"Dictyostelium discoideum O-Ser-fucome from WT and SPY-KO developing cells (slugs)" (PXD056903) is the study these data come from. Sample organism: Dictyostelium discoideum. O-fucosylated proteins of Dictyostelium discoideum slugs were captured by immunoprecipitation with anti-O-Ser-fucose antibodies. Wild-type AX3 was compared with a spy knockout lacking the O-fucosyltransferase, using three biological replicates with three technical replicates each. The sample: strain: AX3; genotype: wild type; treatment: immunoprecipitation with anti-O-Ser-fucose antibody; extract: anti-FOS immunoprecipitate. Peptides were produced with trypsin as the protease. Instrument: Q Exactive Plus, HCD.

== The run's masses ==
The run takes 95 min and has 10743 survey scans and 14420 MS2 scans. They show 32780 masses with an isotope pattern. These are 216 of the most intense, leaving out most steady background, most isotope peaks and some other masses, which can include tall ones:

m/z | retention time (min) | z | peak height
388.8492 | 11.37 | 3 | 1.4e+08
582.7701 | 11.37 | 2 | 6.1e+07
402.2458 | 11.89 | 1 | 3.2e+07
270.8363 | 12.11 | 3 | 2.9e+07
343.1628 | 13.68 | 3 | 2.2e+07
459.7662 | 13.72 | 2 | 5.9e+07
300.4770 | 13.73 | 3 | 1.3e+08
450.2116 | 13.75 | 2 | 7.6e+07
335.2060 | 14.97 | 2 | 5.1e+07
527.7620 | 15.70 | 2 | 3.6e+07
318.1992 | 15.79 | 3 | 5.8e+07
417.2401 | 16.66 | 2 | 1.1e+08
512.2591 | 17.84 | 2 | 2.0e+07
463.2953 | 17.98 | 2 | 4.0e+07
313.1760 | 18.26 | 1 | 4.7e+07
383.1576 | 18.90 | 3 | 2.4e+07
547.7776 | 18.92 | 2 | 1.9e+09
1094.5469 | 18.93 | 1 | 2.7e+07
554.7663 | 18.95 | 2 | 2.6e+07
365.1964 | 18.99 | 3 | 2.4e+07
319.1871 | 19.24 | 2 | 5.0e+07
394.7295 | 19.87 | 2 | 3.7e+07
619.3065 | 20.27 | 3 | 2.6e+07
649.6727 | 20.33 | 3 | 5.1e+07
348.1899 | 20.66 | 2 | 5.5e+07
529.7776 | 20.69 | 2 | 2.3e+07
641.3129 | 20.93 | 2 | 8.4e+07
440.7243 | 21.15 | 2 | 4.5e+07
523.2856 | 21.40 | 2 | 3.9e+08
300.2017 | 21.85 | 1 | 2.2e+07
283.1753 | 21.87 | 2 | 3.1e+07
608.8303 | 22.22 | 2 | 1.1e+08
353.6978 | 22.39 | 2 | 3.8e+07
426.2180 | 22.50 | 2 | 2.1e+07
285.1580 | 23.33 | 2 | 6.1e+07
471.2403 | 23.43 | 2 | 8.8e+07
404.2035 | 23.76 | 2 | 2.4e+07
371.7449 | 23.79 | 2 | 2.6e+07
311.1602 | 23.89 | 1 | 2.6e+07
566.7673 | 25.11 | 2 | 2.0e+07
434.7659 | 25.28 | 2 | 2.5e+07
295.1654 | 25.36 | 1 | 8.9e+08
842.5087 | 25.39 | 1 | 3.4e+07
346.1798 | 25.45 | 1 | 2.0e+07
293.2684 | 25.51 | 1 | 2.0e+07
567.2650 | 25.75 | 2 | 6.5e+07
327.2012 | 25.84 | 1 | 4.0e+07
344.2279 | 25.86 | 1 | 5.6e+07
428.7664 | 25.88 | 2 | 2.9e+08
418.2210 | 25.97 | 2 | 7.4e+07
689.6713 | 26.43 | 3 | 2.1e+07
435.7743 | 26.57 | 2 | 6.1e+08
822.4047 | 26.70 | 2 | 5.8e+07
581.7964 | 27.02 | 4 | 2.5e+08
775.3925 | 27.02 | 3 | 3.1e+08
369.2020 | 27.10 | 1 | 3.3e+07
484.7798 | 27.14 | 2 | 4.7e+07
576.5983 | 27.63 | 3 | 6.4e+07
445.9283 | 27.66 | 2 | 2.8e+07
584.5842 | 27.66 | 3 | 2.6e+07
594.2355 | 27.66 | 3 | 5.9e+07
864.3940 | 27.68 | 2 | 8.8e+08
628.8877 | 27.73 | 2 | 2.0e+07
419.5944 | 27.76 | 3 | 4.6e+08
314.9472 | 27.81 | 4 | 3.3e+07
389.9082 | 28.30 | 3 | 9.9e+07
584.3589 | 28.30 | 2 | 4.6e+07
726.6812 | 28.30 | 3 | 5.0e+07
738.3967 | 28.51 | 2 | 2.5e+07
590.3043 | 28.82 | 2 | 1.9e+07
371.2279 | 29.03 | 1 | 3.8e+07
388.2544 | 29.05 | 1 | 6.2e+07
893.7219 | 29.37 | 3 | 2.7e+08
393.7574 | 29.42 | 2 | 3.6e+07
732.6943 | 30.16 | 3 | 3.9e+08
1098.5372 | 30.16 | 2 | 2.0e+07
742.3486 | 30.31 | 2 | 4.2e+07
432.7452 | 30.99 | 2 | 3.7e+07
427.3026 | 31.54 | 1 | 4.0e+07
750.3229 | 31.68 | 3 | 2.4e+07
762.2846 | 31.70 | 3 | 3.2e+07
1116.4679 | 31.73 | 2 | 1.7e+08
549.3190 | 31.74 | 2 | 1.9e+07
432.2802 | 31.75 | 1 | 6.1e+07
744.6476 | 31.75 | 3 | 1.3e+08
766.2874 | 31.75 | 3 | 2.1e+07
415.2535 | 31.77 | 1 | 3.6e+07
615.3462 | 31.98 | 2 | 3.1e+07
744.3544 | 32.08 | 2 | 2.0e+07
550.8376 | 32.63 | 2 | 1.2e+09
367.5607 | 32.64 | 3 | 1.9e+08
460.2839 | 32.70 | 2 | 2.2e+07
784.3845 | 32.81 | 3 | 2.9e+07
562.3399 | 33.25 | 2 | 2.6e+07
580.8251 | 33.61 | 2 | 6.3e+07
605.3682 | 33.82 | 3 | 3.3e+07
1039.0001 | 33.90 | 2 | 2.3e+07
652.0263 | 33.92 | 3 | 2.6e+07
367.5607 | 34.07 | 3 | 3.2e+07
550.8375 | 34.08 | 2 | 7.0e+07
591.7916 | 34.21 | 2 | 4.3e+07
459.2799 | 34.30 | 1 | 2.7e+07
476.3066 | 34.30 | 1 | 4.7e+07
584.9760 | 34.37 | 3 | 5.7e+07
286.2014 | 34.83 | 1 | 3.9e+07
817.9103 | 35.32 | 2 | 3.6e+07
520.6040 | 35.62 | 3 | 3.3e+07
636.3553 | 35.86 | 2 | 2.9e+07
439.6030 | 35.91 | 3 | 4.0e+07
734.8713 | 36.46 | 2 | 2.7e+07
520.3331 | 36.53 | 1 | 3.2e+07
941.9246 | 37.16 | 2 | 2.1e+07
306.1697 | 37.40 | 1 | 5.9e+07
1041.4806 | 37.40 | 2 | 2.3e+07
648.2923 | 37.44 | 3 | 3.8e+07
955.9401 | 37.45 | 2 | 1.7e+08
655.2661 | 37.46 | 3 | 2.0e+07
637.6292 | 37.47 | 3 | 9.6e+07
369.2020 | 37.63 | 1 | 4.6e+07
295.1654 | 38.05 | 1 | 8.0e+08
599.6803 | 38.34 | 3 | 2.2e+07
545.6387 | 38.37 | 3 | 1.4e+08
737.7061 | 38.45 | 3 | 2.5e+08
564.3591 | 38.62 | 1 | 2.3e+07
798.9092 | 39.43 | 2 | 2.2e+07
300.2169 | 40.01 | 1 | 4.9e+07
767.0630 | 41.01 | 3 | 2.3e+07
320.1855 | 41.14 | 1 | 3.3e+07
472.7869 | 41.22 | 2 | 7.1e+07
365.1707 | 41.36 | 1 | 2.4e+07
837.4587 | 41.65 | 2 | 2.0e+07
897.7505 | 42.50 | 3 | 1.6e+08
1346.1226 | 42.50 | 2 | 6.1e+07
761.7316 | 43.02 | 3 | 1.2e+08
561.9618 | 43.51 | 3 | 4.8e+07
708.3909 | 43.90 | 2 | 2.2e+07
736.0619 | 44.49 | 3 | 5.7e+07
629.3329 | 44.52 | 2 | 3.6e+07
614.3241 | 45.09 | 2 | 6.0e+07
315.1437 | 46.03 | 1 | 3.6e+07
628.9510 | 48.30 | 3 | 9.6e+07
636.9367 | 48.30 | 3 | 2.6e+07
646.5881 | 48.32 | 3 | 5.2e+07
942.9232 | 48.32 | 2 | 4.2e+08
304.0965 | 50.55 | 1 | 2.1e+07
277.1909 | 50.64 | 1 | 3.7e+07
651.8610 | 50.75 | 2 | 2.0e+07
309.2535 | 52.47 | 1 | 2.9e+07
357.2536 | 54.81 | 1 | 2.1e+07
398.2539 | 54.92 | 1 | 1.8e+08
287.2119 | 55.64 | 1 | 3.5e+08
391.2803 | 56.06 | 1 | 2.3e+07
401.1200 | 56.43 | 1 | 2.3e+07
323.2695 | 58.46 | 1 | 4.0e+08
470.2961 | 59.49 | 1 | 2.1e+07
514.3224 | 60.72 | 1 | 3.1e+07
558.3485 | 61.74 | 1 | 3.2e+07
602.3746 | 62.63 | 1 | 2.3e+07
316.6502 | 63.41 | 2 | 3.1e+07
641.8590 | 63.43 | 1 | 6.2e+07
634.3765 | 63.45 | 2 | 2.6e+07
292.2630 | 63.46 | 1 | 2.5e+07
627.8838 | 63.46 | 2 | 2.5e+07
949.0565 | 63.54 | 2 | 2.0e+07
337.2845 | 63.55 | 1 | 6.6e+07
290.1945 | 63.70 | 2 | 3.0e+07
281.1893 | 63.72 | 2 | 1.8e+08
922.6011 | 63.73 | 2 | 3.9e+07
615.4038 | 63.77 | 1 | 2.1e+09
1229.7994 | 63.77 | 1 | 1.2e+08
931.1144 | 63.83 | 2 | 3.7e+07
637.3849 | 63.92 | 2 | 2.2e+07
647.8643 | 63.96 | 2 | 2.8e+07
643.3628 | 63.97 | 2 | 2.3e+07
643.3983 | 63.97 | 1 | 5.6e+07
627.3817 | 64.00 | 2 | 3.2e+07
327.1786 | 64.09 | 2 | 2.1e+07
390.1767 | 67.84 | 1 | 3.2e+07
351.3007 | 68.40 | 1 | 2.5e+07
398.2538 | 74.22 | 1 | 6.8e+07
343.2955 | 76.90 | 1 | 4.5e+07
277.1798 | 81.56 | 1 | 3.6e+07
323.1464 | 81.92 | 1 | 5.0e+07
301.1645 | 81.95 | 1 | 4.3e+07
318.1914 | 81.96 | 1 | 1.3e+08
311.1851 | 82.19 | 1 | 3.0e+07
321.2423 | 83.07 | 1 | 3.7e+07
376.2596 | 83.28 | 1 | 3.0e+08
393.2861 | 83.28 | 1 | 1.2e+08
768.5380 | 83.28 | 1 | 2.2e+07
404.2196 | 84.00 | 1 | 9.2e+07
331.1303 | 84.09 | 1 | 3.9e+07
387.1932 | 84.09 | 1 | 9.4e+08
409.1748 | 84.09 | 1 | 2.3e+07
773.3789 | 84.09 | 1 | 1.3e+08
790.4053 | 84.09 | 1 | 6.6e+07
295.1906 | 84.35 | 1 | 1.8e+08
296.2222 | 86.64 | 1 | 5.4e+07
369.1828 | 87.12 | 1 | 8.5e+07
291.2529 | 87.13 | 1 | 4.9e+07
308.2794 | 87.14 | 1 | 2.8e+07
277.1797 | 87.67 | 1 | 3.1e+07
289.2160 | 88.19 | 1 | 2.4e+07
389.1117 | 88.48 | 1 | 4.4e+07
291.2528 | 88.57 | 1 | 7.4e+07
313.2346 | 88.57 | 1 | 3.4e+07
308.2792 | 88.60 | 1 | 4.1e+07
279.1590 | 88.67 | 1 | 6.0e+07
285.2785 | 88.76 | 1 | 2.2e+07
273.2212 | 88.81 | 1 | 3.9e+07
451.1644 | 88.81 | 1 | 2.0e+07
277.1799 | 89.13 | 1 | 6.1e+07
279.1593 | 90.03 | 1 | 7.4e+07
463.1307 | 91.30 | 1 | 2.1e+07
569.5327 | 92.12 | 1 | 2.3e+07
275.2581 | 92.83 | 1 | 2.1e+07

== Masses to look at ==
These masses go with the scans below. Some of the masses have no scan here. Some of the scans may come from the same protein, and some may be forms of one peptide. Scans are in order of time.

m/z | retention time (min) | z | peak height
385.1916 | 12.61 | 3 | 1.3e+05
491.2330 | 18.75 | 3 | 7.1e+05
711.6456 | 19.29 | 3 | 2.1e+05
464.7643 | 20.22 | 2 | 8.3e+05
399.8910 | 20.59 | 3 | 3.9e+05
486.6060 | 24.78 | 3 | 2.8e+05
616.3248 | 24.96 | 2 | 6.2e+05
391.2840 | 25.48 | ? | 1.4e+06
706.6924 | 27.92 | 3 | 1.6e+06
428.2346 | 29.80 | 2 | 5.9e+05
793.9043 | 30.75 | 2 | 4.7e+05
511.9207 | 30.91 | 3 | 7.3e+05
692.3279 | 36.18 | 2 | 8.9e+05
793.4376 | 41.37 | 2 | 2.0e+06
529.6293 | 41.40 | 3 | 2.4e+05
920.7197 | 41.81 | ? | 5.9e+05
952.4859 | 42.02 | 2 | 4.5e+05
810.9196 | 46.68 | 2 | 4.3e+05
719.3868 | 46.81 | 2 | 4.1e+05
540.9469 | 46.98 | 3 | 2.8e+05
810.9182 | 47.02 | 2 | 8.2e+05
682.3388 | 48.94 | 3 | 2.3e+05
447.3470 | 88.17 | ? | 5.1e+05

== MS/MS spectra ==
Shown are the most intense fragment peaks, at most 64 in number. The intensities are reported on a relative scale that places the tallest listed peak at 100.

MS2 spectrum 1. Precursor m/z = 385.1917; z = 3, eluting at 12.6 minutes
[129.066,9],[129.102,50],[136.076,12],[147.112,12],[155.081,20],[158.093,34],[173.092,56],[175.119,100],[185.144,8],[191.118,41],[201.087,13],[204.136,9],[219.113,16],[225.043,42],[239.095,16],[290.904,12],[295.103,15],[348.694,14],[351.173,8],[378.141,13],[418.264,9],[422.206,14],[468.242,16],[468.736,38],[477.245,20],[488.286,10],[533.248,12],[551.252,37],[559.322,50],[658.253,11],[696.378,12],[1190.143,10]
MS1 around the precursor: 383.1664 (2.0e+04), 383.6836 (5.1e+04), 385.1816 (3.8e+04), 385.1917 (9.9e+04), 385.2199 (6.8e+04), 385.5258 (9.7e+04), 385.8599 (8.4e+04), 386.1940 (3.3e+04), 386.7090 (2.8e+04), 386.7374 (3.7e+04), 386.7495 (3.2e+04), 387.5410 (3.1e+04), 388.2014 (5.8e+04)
Fragment matches: 175.119: y1 +R, 488.286: y4 +EAL, 559.322: y5 +A, 696.378: y6 +H, 348.694: y6 2+, 477.245: y8 2+ +QE, 201.087: b2 +AE, 158.093: y1-NH3, 468.242: y8-H2O 2+, 468.736: y8-NH3 2+, 533.248: y9-NH3 2+, 173.092: a2
Best candidate: AEQEHAEALR, near certain
Protein: Alpha-actinin A (abpA, P05095)

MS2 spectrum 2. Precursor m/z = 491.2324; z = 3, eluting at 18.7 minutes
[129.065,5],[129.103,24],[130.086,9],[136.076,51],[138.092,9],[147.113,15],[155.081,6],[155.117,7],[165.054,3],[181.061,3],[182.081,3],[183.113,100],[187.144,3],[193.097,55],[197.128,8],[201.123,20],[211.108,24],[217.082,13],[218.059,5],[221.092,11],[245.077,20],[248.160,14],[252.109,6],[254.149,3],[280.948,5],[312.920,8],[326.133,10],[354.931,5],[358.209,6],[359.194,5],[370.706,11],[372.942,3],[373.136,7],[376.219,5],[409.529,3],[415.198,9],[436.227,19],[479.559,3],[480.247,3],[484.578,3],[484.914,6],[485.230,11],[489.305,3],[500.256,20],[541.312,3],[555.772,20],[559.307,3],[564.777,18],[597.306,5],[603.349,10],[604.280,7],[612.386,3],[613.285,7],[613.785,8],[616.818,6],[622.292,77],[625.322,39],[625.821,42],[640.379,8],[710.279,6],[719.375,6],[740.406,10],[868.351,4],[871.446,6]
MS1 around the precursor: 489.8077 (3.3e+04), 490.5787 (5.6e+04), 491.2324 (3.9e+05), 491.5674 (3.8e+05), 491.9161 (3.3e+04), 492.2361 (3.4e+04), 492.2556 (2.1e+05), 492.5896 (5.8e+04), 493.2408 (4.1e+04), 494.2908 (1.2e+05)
Fragment matches: 147.113: y1 +K, 248.160: y2 +T, 376.219: y3 +Q, 489.305: y4 +I, 603.349: y5 +N, 740.406: y6 +H, 370.706: y6 2+, 871.446: y7 +M, 436.227: y7 2+, 500.256: y8 2+ +Q, 564.777: y9 2+ +E, 622.292: y10 2+ +D, 415.198: y10 3+, 129.103: y1-H2O, 130.086: y1-NH3, 358.209: y3-H2O, 359.194: y3-NH3, 555.772: y9-H2O 2+, 613.285: y10-H2O 2+, 211.108: b2-H2O, 326.133: b3-H2O, 201.123: a2, 485.230: p-H2O 3+, 373.136: internal-DEQ, 613.785: y10-H2O 2+ 13C
Best candidate: EVDEQMHNIQTK, near certain
Protein: Tubulin beta chain (tubB, P32256)

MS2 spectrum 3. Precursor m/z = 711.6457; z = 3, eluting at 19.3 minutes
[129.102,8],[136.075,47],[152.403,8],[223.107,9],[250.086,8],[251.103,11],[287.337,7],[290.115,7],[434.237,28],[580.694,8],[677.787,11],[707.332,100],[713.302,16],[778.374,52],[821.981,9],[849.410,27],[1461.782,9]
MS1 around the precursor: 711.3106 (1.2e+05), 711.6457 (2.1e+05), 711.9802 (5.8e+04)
Fragment matches: 434.237: y4, 707.332: y7 +GSE, 778.374: y8 +A, 849.410: y9 +A, 251.103: b2 +YS, 677.787: b14 2+, 713.302: b15 2+ +A, 290.115: b3-H2O, 223.107: a2, 136.075: imm(Y)
Best candidate: YSGEMDKASEGGAAAGSETSAR with an M+1 precursor, toss-up
Protein: Actin-related protein 2/3 complex subunit 1 (arcA, O96622), if the peptide is right

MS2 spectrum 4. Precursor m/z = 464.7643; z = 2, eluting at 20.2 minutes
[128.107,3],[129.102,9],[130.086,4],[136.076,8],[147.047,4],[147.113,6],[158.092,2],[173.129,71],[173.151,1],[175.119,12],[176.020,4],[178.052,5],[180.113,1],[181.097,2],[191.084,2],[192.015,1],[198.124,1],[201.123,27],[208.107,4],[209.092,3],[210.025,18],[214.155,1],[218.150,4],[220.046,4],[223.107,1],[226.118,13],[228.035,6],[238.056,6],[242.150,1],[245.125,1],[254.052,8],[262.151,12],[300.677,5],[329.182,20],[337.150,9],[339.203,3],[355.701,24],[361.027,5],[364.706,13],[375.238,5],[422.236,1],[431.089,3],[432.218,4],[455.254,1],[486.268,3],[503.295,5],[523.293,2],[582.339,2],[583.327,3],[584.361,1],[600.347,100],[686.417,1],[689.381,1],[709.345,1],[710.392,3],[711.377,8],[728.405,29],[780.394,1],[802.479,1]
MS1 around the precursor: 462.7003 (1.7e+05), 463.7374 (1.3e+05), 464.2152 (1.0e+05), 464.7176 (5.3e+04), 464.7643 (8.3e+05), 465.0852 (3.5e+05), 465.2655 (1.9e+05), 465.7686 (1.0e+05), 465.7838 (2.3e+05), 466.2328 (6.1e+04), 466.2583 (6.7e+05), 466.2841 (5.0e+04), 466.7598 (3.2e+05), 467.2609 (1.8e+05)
Fragment matches: 175.119: y1 +R, 262.151: y2 +S, 375.238: y3 +I, 503.295: y4 +Q, 600.347: y5 +P, 300.677: y5 2+, 728.405: y6 +Q, 364.706: y6 2+, 201.123: b2 +SI, 329.182: b3 +Q, 158.092: y1-NH3, 245.125: y2-NH3, 486.268: y4-NH3, 582.339: y5-H2O, 710.392: y6-H2O, 711.377: y6-NH3, 355.701: y6-H2O 2+, 173.129: a2, 198.124: internal-QP-CO, 214.155: internal-IQ-CO, 226.118: internal-QP, 242.150: internal-IQ, 339.203: internal-IQP
Best candidate: SIQPQISR, near certain
Protein: Uncharacterized protein (DDB_G0286133, Q54M88)

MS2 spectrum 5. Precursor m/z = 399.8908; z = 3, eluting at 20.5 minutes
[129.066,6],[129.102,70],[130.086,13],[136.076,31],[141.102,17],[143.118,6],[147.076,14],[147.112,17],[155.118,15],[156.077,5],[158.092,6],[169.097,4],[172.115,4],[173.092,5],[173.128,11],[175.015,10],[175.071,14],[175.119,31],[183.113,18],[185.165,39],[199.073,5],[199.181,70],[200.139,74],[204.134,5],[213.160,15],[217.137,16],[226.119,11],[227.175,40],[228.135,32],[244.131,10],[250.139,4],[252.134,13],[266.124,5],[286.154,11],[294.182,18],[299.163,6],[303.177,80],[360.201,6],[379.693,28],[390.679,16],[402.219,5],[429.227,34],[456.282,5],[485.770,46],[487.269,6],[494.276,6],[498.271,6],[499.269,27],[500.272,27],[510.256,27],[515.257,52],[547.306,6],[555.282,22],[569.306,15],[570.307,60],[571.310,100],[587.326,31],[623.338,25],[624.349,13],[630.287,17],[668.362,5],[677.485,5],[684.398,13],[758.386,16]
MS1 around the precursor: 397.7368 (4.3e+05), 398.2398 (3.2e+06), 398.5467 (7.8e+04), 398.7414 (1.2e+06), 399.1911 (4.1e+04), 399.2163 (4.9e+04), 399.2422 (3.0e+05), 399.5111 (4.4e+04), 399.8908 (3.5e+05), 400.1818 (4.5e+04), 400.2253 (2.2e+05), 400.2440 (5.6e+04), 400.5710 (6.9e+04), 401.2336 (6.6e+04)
Fragment matches: 175.119: y1 +R, 303.177: y2 +Q, 515.257: y4 +PD, 630.287: y5 +D, 758.386: y6 +K, 379.693: y6 2+, 429.227: y7 2+ +V, 485.770: y8 2+ +I, 228.135: b2 +NL, 158.092: y1-NH3, 286.154: y2-NH3, 200.139: a2, 456.282: internal-IVKD
Best candidate: NLIVKDPDQR, near certain
Protein: Probable myosin light chain kinase DDB_G0275057 (DDB_G0275057, Q869W6)

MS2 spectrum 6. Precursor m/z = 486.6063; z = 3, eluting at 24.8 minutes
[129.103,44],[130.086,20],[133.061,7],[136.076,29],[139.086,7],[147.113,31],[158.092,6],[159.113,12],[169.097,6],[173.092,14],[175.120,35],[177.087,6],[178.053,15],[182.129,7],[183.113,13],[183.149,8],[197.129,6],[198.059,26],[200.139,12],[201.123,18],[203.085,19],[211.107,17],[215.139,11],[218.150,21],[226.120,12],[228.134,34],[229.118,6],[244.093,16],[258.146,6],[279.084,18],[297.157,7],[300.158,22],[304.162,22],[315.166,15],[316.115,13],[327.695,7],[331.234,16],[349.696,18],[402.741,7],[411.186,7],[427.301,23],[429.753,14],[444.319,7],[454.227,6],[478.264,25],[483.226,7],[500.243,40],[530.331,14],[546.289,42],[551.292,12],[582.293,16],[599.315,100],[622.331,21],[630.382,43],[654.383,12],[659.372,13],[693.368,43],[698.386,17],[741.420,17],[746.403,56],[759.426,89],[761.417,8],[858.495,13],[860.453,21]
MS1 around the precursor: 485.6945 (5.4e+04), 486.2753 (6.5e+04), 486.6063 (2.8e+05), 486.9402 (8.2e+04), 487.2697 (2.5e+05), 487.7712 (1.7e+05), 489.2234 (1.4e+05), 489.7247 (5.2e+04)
Fragment matches: 147.113: y1 +K, 218.150: y2 +A, 331.234: y3 +L, 444.319: y4 +I, 630.382: y6 +GE, 759.426: y7 +E, 858.495: y8 +V, 429.753: y8 2+, 500.243: b4, 599.315: b5 +V, 300.158: b5 2+, 698.386: b6 +V, 349.696: b6 2+, 129.103: y1-H2O, 130.086: y1-NH3, 200.139: y2-H2O, 201.123: y2-NH3, 741.420: y7-H2O, 226.120: b2-NH3, 483.226: b4-NH3, 582.293: b5-NH3, 211.107: internal-VE-H2O, 228.134: internal-QV, 229.118: internal-VE, 244.093: internal-NE, 316.115: internal-EGE
Best candidate: KNEQVVEGEILAK with an M+1 precursor, near certain
Protein: Alpha-actinin A (abpA, P05095)

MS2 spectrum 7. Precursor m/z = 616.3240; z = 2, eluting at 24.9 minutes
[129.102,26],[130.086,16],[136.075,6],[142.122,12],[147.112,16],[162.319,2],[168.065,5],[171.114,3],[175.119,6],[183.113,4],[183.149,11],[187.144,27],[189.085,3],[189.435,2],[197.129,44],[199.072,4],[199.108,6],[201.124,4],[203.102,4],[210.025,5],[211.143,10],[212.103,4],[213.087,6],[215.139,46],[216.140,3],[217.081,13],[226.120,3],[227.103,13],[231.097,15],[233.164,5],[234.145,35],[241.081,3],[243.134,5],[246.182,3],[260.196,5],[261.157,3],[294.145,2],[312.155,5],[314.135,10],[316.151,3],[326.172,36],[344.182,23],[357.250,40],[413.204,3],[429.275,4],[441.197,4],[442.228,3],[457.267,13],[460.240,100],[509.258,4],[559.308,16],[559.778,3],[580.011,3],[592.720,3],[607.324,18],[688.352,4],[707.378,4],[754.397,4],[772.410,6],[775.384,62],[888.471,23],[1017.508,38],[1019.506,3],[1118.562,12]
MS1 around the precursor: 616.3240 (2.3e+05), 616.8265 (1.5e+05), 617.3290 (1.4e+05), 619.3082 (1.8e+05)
Fragment matches: 147.112: y1 +K, 234.145: y2 +S, 460.240: y4 +PE, 559.308: y5 +V, 688.352: y6 +E, 775.384: y7 +S, 888.471: y8 +I, 1017.508: y9 +E, 509.258: y9 2+, 1118.562: y10 +T, 559.778: y10 2+, 215.139: b2 +IT, 344.182: b3 +E, 457.267: b4 +I, 772.410: b7 +SEV, 129.102: y1-H2O, 130.086: y1-NH3, 442.228: y4-H2O, 197.129: b2-H2O, 326.172: b3-H2O, 754.397: b7-H2O, 187.144: a2, 607.324: p-H2O 2+, 183.113: internal-IS-H2O, 189.085: internal-SE-CO, 199.072: internal-SE-H2O, 199.108: internal-PE-CO, 201.124: internal-IS, 203.102: internal-TE-CO, 213.087: internal-TE-H2O, 217.081: internal-SE, 227.103: internal-PE, 231.097: internal-TE, 243.134: internal-EI, 314.135: internal-PES, 316.151: internal-SEV, 413.204: internal-SEVP, 216.140: b2 13C
Best candidate: ITEISEVPESK, near certain
Protein: 32 kDa heat shock protein (hspC, P54658)

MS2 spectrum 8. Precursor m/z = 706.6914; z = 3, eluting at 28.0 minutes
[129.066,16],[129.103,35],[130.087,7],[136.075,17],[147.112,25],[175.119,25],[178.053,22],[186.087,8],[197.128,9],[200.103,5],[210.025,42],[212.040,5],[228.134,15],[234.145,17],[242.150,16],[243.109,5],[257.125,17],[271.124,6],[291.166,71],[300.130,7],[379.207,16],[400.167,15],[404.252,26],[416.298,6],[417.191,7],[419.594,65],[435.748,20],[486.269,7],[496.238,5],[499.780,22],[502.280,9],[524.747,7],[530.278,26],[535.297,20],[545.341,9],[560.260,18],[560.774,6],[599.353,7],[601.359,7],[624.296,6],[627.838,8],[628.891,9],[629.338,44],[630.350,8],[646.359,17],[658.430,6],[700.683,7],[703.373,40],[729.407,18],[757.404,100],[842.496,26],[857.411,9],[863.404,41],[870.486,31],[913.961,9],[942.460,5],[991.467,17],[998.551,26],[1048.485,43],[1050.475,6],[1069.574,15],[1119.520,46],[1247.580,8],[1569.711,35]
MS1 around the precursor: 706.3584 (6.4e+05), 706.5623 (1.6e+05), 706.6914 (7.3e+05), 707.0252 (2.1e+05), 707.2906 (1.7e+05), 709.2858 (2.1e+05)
Fragment matches: 147.112: y1 +K, 234.145: y2 +S, 291.166: y3 +G, 404.252: y4 +I, 646.359: y6 +NQ, 703.373: y7 +G, 863.404: y8 +C(+57.02), 991.467: y9 +Q, 496.238: y9 2+, 1048.485: y10 +G, 524.747: y10 2+, 1119.520: y11 +A, 560.260: y11 2+, 1247.580: y12 +Q, 624.296: y12 2+, 417.191: b3 +MRE, 530.278: b4 +I, 629.338: b5 +V, 757.404: b6 +Q, 379.207: b6 2+, 870.486: b7 +I, 435.748: b7 2+, 998.551: b8 +Q, 499.780: b8 2+, 1069.574: b9 +A, 535.297: b9 2+, 627.838: b11 2+ +GQ, 857.411: b15 2+, 913.961: b16 2+ +I, 942.460: b17 2+ +G, 129.103: y1-H2O, 130.087: y1-NH3, 271.124: b2-NH3, 400.167: b3-NH3, 257.125: b4-NH3 2+, 502.280: a4, 729.407: a6, 842.496: a7, 700.683: p-NH3 3+, 129.066: internal-AG, 186.087: internal-GQ, 200.103: internal-QA, 228.134: internal-VQ, 242.150: internal-QI, 243.109: internal-NQ, 300.130: internal-GNQ
Best candidate: MREIVQIQAGQC(+57.02)GNQIGSK with an M+1 precursor, near certain
Protein: Tubulin beta chain (tubB, P32256)

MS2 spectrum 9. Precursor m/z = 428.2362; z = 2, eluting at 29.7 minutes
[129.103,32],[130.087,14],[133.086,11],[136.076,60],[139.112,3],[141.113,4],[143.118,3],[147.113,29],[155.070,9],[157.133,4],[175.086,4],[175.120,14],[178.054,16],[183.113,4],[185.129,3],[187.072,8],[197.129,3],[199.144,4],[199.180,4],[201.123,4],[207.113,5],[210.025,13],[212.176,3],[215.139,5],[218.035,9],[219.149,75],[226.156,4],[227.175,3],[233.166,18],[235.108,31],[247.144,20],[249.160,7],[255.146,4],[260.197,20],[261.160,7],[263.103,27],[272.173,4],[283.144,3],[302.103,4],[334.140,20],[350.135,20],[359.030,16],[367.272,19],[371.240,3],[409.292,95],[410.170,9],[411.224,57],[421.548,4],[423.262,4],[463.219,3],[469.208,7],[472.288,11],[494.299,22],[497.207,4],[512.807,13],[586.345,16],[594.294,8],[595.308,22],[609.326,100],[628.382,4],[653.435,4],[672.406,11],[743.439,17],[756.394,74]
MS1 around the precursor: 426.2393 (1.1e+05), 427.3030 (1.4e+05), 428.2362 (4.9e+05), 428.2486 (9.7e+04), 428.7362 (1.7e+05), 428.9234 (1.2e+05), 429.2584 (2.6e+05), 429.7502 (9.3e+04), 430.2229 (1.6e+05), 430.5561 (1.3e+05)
Fragment matches: 147.113: y1 +K, 260.197: y2 +I, 423.262: y3 +Y, 494.299: y4 +A, 609.326: y5 +D, 756.394: y6 +F, 247.144: b2 +VF, 129.103: y1-H2O, 130.087: y1-NH3, 219.149: a2, 334.140: internal-FDA, 350.135: internal-DAY, 463.219: internal-DAYI, 497.207: internal-FDAY, 136.076: imm(Y)
Best candidate: VFDAYIK, near certain
Protein: Actin-related protein 2/3 complex subunit 1 (arcA, O96622)

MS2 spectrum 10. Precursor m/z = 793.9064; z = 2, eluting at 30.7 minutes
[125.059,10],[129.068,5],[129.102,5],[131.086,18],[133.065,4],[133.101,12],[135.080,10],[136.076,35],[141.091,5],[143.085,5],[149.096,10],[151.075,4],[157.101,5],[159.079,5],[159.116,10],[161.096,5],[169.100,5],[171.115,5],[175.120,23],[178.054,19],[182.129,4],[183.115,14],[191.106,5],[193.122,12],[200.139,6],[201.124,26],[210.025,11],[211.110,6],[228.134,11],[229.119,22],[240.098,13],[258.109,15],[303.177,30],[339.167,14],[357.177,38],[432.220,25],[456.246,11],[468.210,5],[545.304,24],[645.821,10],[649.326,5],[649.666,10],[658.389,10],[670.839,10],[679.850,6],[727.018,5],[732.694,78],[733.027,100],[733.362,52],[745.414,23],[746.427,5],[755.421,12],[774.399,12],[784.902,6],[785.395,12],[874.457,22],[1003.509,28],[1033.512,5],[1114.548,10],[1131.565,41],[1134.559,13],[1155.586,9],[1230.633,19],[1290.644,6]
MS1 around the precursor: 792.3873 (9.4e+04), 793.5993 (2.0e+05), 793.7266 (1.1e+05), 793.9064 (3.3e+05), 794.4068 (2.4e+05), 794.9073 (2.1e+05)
Fragment matches: 175.120: y1 +R, 303.177: y2 +Q, 432.220: y3 +E, 545.304: y4 +L, 658.389: y5 +L, 745.414: y6 +S, 874.457: y7 +E, 1003.509: y8 +E, 1131.565: y9 +Q, 1230.633: y10 +V, 679.850: y11 2+ +Q, 229.119: b2 +VE, 357.177: b3 +Q, 456.246: b4 +V, 1155.586: b10, 1114.548: y9-NH3, 670.839: y11-H2O 2+, 211.110: b2-H2O, 339.167: b3-H2O, 201.124: a2, 784.902: p-H2O 2+, 785.395: p-NH3 2+, 200.139: internal-QV-CO, 228.134: internal-QV, 240.098: internal-EQ-H2O, 258.109: internal-EQ
Best candidate: VEQVQEESLLEQR, near certain
Protein: Uncharacterized protein (DDB_G0286133, Q54M88)

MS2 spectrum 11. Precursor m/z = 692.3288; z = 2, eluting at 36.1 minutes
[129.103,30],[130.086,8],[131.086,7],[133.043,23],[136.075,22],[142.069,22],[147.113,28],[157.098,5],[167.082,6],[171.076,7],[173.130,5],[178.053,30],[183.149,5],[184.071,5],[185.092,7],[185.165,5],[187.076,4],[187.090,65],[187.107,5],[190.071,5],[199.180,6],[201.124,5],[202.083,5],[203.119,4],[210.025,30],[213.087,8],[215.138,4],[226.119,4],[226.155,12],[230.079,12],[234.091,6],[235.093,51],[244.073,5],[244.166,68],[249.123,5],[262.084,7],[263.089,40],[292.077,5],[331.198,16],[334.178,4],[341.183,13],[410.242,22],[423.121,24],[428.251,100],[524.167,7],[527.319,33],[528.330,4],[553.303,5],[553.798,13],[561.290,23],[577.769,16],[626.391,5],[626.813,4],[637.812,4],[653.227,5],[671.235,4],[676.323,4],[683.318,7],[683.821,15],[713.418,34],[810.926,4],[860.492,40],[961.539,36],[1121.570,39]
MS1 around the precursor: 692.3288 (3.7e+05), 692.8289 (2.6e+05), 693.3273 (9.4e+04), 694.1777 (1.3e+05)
Fragment matches: 147.113: y1 +K, 244.166: y2 +P, 331.198: y3 +S, 428.251: y4 +P, 527.319: y5 +V, 626.391: y6 +V, 713.418: y7 +S, 860.492: y8 +F, 961.539: y9 +T, 1121.570: y10 +C(+57.02), 561.290: y10 2+, 626.813: y11 2+ +M, 263.089: b2 +MM, 423.121: b3 +C(+57.02), 524.167: b4 +T, 671.235: b5 +F, 129.103: y1-H2O, 130.086: y1-NH3, 226.155: y2-H2O, 410.242: y4-H2O, 653.227: b5-H2O, 235.093: a2, 683.318: p-H2O 2+, 683.821: p-NH3 2+, 157.098: internal-PS-CO, 167.082: internal-PS-H2O, 185.092: internal-PS, 187.107: internal-SV, 234.091: internal-C(+57.02)T-CO, 249.123: internal-TF, 262.084: internal-C(+57.02)T, 292.077: internal-MC(+57.02), 334.178: internal-FSV, 133.043: imm(C(cam))
Best candidate: MMC(+57.02)TFSVVPSPK, near certain
Protein: Tubulin beta chain (tubB, P32256)

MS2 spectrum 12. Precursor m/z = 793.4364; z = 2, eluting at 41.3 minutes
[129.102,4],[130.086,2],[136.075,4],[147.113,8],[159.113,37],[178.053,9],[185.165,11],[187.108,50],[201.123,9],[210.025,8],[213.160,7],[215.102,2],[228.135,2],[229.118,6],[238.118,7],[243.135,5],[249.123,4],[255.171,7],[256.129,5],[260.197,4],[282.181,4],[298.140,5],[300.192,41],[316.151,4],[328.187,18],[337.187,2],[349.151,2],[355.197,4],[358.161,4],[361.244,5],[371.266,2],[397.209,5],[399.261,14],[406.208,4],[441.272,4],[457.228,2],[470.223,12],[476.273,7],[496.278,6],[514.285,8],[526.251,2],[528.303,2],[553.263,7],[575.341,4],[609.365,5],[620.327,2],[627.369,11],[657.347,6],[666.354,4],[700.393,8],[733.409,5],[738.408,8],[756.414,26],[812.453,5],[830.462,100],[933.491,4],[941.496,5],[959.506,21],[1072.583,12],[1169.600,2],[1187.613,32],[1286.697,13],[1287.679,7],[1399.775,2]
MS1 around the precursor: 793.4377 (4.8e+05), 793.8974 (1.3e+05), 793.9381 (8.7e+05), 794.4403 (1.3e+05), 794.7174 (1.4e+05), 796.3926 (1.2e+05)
Fragment matches: 147.113: y1 +K, 260.197: y2 +I, 361.244: y3 +T, 476.273: y4 +D, 575.341: y5 +V, 733.409: y7 +GT, 830.462: y8 +P, 959.506: y9 +E, 1072.583: y10 +L, 1187.613: y11 +D, 1286.697: y12 +V, 1399.775: y13 +L, 700.393: y13 2+, 187.108: b2 +SV, 300.192: b3 +L, 399.261: b4 +V, 514.285: b5 +D, 627.369: b6 +L, 756.414: b7 +E, 129.102: y1-H2O, 130.086: y1-NH3, 812.453: y8-H2O, 941.496: y9-H2O, 1169.600: y11-H2O, 282.181: b3-H2O, 496.278: b5-H2O, 609.365: b6-H2O, 738.408: b7-H2O, 159.113: a2, 371.266: a4, 185.165: internal-VL-CO, 201.123: internal-TV, 213.160: internal-VL, 215.102: internal-VD, 229.118: internal-DL, 238.118: internal-PGT-H2O, 243.135: internal-LE, 256.129: internal-PGT, 298.140: internal-TVD-H2O, 316.151: internal-TVD, 328.187: internal-LVD, 355.197: internal-PGTV, 358.161: internal-DLE, 397.209: internal-LEPG, 441.272: internal-LVDL, 457.228: internal-VDLE, 470.223: internal-PGTVD
Best candidate: SVLVDLEPGTVDTIK, near certain
Protein: Tubulin beta chain (tubB, P32256)

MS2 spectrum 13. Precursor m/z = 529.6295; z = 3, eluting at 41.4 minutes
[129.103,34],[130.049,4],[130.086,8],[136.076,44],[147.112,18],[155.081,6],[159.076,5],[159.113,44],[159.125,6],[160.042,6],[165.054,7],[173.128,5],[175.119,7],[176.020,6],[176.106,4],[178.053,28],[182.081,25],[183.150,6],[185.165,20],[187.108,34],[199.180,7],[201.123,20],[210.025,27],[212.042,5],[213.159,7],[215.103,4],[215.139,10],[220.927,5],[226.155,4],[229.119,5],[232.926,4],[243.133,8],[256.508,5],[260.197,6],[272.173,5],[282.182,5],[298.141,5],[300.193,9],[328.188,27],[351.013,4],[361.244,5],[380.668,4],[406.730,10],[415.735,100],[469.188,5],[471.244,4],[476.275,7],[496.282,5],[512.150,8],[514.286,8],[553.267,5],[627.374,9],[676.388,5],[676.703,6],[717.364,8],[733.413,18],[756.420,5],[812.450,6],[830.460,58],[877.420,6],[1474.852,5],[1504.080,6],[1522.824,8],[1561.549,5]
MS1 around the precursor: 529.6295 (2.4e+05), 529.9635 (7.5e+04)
Fragment matches: 147.112: y1 +K, 260.197: y2 +I, 361.244: y3 +T, 476.275: y4 +D, 676.388: y6 +TV, 733.413: y7 +G, 830.460: y8 +P, 415.735: y8 2+, 187.108: b2 +SV, 300.193: b3 +L, 514.286: b5 +VD, 627.374: b6 +L, 756.420: b7 +E, 129.103: y1-H2O, 130.086: y1-NH3, 812.450: y8-H2O, 406.730: y8-H2O 2+, 471.244: y9-H2O 2+, 282.182: b3-H2O, 496.282: b5-H2O, 159.113: a2, 155.081: internal-PG, 159.076: internal-GT, 173.128: internal-TV-CO, 185.165: internal-VL-CO, 201.123: internal-TV, 213.159: internal-VL, 215.103: internal-VD, 215.139: internal-TI, 229.119: internal-DL, 243.133: internal-LE, 328.188: internal-LVD
Best candidate: SVLVDLEPGTVDTIK with an M+1 precursor, near certain
Protein: Tubulin beta chain (tubB, P32256)

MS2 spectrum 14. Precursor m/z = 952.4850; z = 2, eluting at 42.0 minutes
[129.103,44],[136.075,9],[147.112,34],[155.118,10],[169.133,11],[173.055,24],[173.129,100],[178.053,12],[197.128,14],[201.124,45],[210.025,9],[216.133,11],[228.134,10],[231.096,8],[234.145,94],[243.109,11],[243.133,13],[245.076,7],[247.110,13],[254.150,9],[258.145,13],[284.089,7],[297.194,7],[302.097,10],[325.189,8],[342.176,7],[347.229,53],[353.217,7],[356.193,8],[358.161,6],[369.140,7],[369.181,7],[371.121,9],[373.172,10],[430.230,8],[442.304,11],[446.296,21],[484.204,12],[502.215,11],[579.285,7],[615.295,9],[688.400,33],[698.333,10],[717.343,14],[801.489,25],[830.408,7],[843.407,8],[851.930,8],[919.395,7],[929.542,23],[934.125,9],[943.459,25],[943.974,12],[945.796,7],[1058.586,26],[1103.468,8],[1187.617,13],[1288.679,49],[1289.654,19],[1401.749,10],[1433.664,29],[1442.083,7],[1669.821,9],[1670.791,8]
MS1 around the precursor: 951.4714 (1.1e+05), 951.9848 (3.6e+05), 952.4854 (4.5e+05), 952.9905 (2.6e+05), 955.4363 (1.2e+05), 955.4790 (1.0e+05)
Fragment matches: 147.112: y1 +K, 234.145: y2 +S, 347.229: y3 +I, 446.296: y4 +V, 688.400: y6 +NQ, 801.489: y7 +L, 929.542: y8 +Q, 1058.586: y9 +E, 1187.617: y10 +E, 1288.679: y11 +T, 1401.749: y12 +L, 851.930: y15 2+ +GDE, 201.124: b2 +SI, 258.145: b3 +G, 373.172: b4 +D, 502.215: b5 +E, 615.295: b6 +L, 1669.821: b15, 129.103: y1-H2O, 216.133: y2-H2O, 843.407: y15-NH3 2+, 484.204: b5-H2O, 698.333: b7-H2O, 173.129: a2, 173.055: internal-GD, 228.134: internal-LN, 231.096: internal-TE, 243.109: internal-NQ, 243.133: internal-EL, 245.076: internal-DE, 284.089: internal-GDE-H2O, 302.097: internal-GDE, 342.176: internal-NQV, 356.193: internal-QLN, 358.161: internal-DEL
Best candidate: SIGDELTEEQLNQVISK with an M+1 precursor, near certain
Protein: Alpha-actinin A (abpA, P05095)

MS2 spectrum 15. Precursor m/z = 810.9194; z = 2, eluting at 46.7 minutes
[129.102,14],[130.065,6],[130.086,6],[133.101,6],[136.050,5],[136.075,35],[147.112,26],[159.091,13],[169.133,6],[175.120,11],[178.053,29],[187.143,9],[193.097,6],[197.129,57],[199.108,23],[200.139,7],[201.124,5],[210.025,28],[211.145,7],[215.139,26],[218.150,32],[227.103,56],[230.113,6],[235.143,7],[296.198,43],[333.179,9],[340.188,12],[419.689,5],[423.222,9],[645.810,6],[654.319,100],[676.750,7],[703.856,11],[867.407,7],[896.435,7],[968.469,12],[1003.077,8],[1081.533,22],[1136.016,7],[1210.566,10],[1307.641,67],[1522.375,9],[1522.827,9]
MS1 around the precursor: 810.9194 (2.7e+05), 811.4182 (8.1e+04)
Fragment matches: 147.112: y1 +K, 218.150: y2 +A, 333.179: y3 +D, 867.407: y7, 968.469: y8 +T, 1081.533: y9 +L, 1210.566: y10 +E, 1307.641: y11 +P, 654.319: y11 2+, 703.856: y12 2+ +V, 215.139: b2 +IT, 129.102: y1-H2O, 130.086: y1-NH3, 200.139: y2-H2O, 201.124: y2-NH3, 645.810: y11-NH3 2+, 197.129: b2-H2O, 296.198: b3-H2O, 187.143: a2, 199.108: internal-PE-CO, 227.103: internal-PE, 230.113: internal-TQ, 340.188: internal-PEL
Best candidate: ITVPELTQQMFDAK, near certain
Protein: Tubulin beta chain (tubB, P32256)

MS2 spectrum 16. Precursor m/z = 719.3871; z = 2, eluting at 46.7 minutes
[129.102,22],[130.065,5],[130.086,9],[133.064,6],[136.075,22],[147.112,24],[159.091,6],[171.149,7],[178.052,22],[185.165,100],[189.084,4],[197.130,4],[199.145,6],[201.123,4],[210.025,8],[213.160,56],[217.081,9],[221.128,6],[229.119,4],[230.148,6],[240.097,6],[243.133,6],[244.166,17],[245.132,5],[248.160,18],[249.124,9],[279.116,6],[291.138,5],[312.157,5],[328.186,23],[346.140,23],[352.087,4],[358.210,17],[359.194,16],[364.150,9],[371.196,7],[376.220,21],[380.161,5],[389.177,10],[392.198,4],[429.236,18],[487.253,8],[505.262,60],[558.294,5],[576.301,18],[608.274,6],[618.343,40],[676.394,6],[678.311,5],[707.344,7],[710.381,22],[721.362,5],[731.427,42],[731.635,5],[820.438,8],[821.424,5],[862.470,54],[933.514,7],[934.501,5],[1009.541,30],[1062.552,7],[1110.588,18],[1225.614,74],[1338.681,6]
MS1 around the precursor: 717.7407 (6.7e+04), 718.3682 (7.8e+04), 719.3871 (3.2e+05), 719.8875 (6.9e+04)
Fragment matches: 147.112: y1 +K, 248.160: y2 +T, 376.220: y3 +Q, 505.262: y4 +E, 618.343: y5 +L, 731.427: y6 +L, 862.470: y7 +M, 1009.541: y8 +F, 1110.588: y9 +T, 1225.614: y10 +D, 1338.681: y11 +L, 213.160: b2 +VL, 328.186: b3 +D, 429.236: b4 +T, 576.301: b5 +F, 707.344: b6 +M, 820.438: b7 +L, 933.514: b8 +L, 1062.552: b9 +E, 129.102: y1-H2O, 130.086: y1-NH3, 230.148: y2-H2O, 358.210: y3-H2O, 359.194: y3-NH3, 487.253: y4-H2O, 558.294: b5-H2O, 185.165: a2, 710.381: p-H2O 2+, 201.123: internal-LD-CO, 217.081: internal-DT, 221.128: internal-TF-CO, 229.119: internal-LD, 243.133: internal-LE, 245.132: internal-ML, 249.124: internal-TF, 279.116: internal-FM, 346.140: internal-DTF-H2O, 364.150: internal-DTF, 371.196: internal-LEQ, 392.198: internal-FML
Best candidate: VLDTFMLLEQTK, near certain
Protein: Alpha-actinin A (abpA, P05095)

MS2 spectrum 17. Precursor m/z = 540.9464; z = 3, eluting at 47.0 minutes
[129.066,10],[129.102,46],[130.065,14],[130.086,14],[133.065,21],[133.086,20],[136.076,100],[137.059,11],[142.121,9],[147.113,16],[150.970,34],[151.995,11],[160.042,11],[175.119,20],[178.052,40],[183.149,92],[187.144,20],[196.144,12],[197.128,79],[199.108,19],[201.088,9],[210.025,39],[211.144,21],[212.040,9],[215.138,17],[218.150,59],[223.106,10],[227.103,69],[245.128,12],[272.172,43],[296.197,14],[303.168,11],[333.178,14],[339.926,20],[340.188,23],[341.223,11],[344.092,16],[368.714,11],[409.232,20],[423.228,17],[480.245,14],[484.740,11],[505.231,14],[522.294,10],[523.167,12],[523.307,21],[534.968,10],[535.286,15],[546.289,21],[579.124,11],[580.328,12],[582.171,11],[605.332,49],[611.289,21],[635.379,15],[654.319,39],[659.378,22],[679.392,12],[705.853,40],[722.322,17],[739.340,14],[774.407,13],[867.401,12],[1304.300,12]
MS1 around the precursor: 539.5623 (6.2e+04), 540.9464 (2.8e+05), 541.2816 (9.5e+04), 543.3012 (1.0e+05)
The same neutral mass as scan 15, at another charge and at about the same time. Recurring here: that scan's b2, y1, y2, y3, y7 and y11 2+.
Fragment matches: 147.113: y1 +K, 218.150: y2 +A, 333.178: y3 +D, 480.245: y4 +F, 611.289: y5 +M, 739.340: y6 +Q, 867.401: y7 +Q, 654.319: y11 2+, 215.138: b2 +IT, 129.102: y1-H2O, 130.086: y1-NH3, 722.322: y6-NH3, 197.128: b2-H2O, 296.197: b3-H2O, 522.294: b5-H2O, 635.379: b6-H2O, 187.144: a2, 340.188: internal-PEL
Best candidate: ITVPELTQQMFDAK, near certain
Protein: Tubulin beta chain (tubB, P32256)

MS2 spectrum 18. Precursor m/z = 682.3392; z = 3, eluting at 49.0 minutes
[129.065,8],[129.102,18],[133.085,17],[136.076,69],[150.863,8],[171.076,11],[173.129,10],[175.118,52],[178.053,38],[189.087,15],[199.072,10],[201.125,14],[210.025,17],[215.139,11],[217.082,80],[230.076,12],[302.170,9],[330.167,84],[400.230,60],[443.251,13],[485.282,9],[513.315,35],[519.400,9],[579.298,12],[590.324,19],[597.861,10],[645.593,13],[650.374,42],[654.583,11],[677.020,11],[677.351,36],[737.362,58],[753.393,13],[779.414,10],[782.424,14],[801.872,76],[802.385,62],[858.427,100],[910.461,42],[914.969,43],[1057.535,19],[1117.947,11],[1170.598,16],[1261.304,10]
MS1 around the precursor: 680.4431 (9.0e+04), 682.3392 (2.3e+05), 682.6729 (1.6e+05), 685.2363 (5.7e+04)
Fragment matches: 175.118: y1 +R, 400.230: y3 +PQ, 513.315: y4 +L, 650.374: y5 +H, 779.414: y6 +E, 910.461: y7 +M, 1057.535: y8 +F, 1170.598: y9 +L, 737.362: y12 2+ +SSE, 858.427: y14 2+ +LE, 914.969: y15 2+ +I, 217.082: b2 +TD, 330.167: b3 +I, 443.251: b4 +L, 199.072: b2-H2O, 189.087: a2, 302.170: a3
Best candidate: TDILESSELFMEHLPQR, near certain
Protein: Uncharacterized protein (DDB_G0286133, Q54M88)

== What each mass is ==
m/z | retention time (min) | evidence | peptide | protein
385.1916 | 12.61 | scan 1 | AEQEHAEALR | abpA
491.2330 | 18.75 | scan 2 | EVDEQMHNIQTK | tubB
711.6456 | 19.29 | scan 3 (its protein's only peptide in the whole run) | YSGEMDKASEGGAAAGSETSAR with an M+1 precursor (uncertain) | arcA, if the peptide is right (rests on one peptide)
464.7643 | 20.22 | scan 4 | SIQPQISR | Uncharacterized protein (Q54M88)
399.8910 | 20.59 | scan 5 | NLIVKDPDQR | DDB_G0275057
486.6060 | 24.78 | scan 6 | KNEQVVEGEILAK with an M+1 precursor | abpA
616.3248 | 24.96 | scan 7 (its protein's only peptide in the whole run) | ITEISEVPESK | hspC (rests on one peptide)
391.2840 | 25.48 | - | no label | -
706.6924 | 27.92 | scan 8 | MREIVQIQAGQC(+57.02)GNQIGSK with an M+1 precursor | tubB
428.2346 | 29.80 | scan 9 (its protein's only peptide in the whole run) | VFDAYIK | arcA (rests on one peptide)
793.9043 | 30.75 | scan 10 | VEQVQEESLLEQR | Uncharacterized protein (Q54M88)
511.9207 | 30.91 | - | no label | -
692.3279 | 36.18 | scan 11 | MMC(+57.02)TFSVVPSPK | tubB
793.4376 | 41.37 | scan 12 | SVLVDLEPGTVDTIK | tubB
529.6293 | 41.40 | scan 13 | SVLVDLEPGTVDTIK with an M+1 precursor | tubB
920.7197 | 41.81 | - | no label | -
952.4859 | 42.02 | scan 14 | SIGDELTEEQLNQVISK with an M+1 precursor | abpA
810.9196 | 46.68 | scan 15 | ITVPELTQQMFDAK | tubB
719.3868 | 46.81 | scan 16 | VLDTFMLLEQTK | abpA
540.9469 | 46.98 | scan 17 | ITVPELTQQMFDAK | tubB
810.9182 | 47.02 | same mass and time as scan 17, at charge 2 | ITVPELTQQMFDAK | tubB
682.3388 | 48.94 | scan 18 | TDILESSELFMEHLPQR | Uncharacterized protein (Q54M88)
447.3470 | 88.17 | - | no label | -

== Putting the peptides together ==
- Scans 1, 6, 14 and 16: 4 peptides of Alpha-actinin A (abpA, P05095). These scans cover residues 257-268, 366-375, 709-721 and 760-776 of its 861 residues.
- Scans 2, 8, 11, 12, 13, 15 and 17: 5 peptides of Tubulin beta chain (tubB, P32256). These scans cover residues 1-19, 68-82, 168-179, 289-302 and 330-341 of its 455 residues.
- Scans 4, 10 and 18: 3 peptides of Uncharacterized protein (DDB_G0286133, Q54M88). These scans cover residues 30-37, 206-218 and 228-244 of its 331 residues.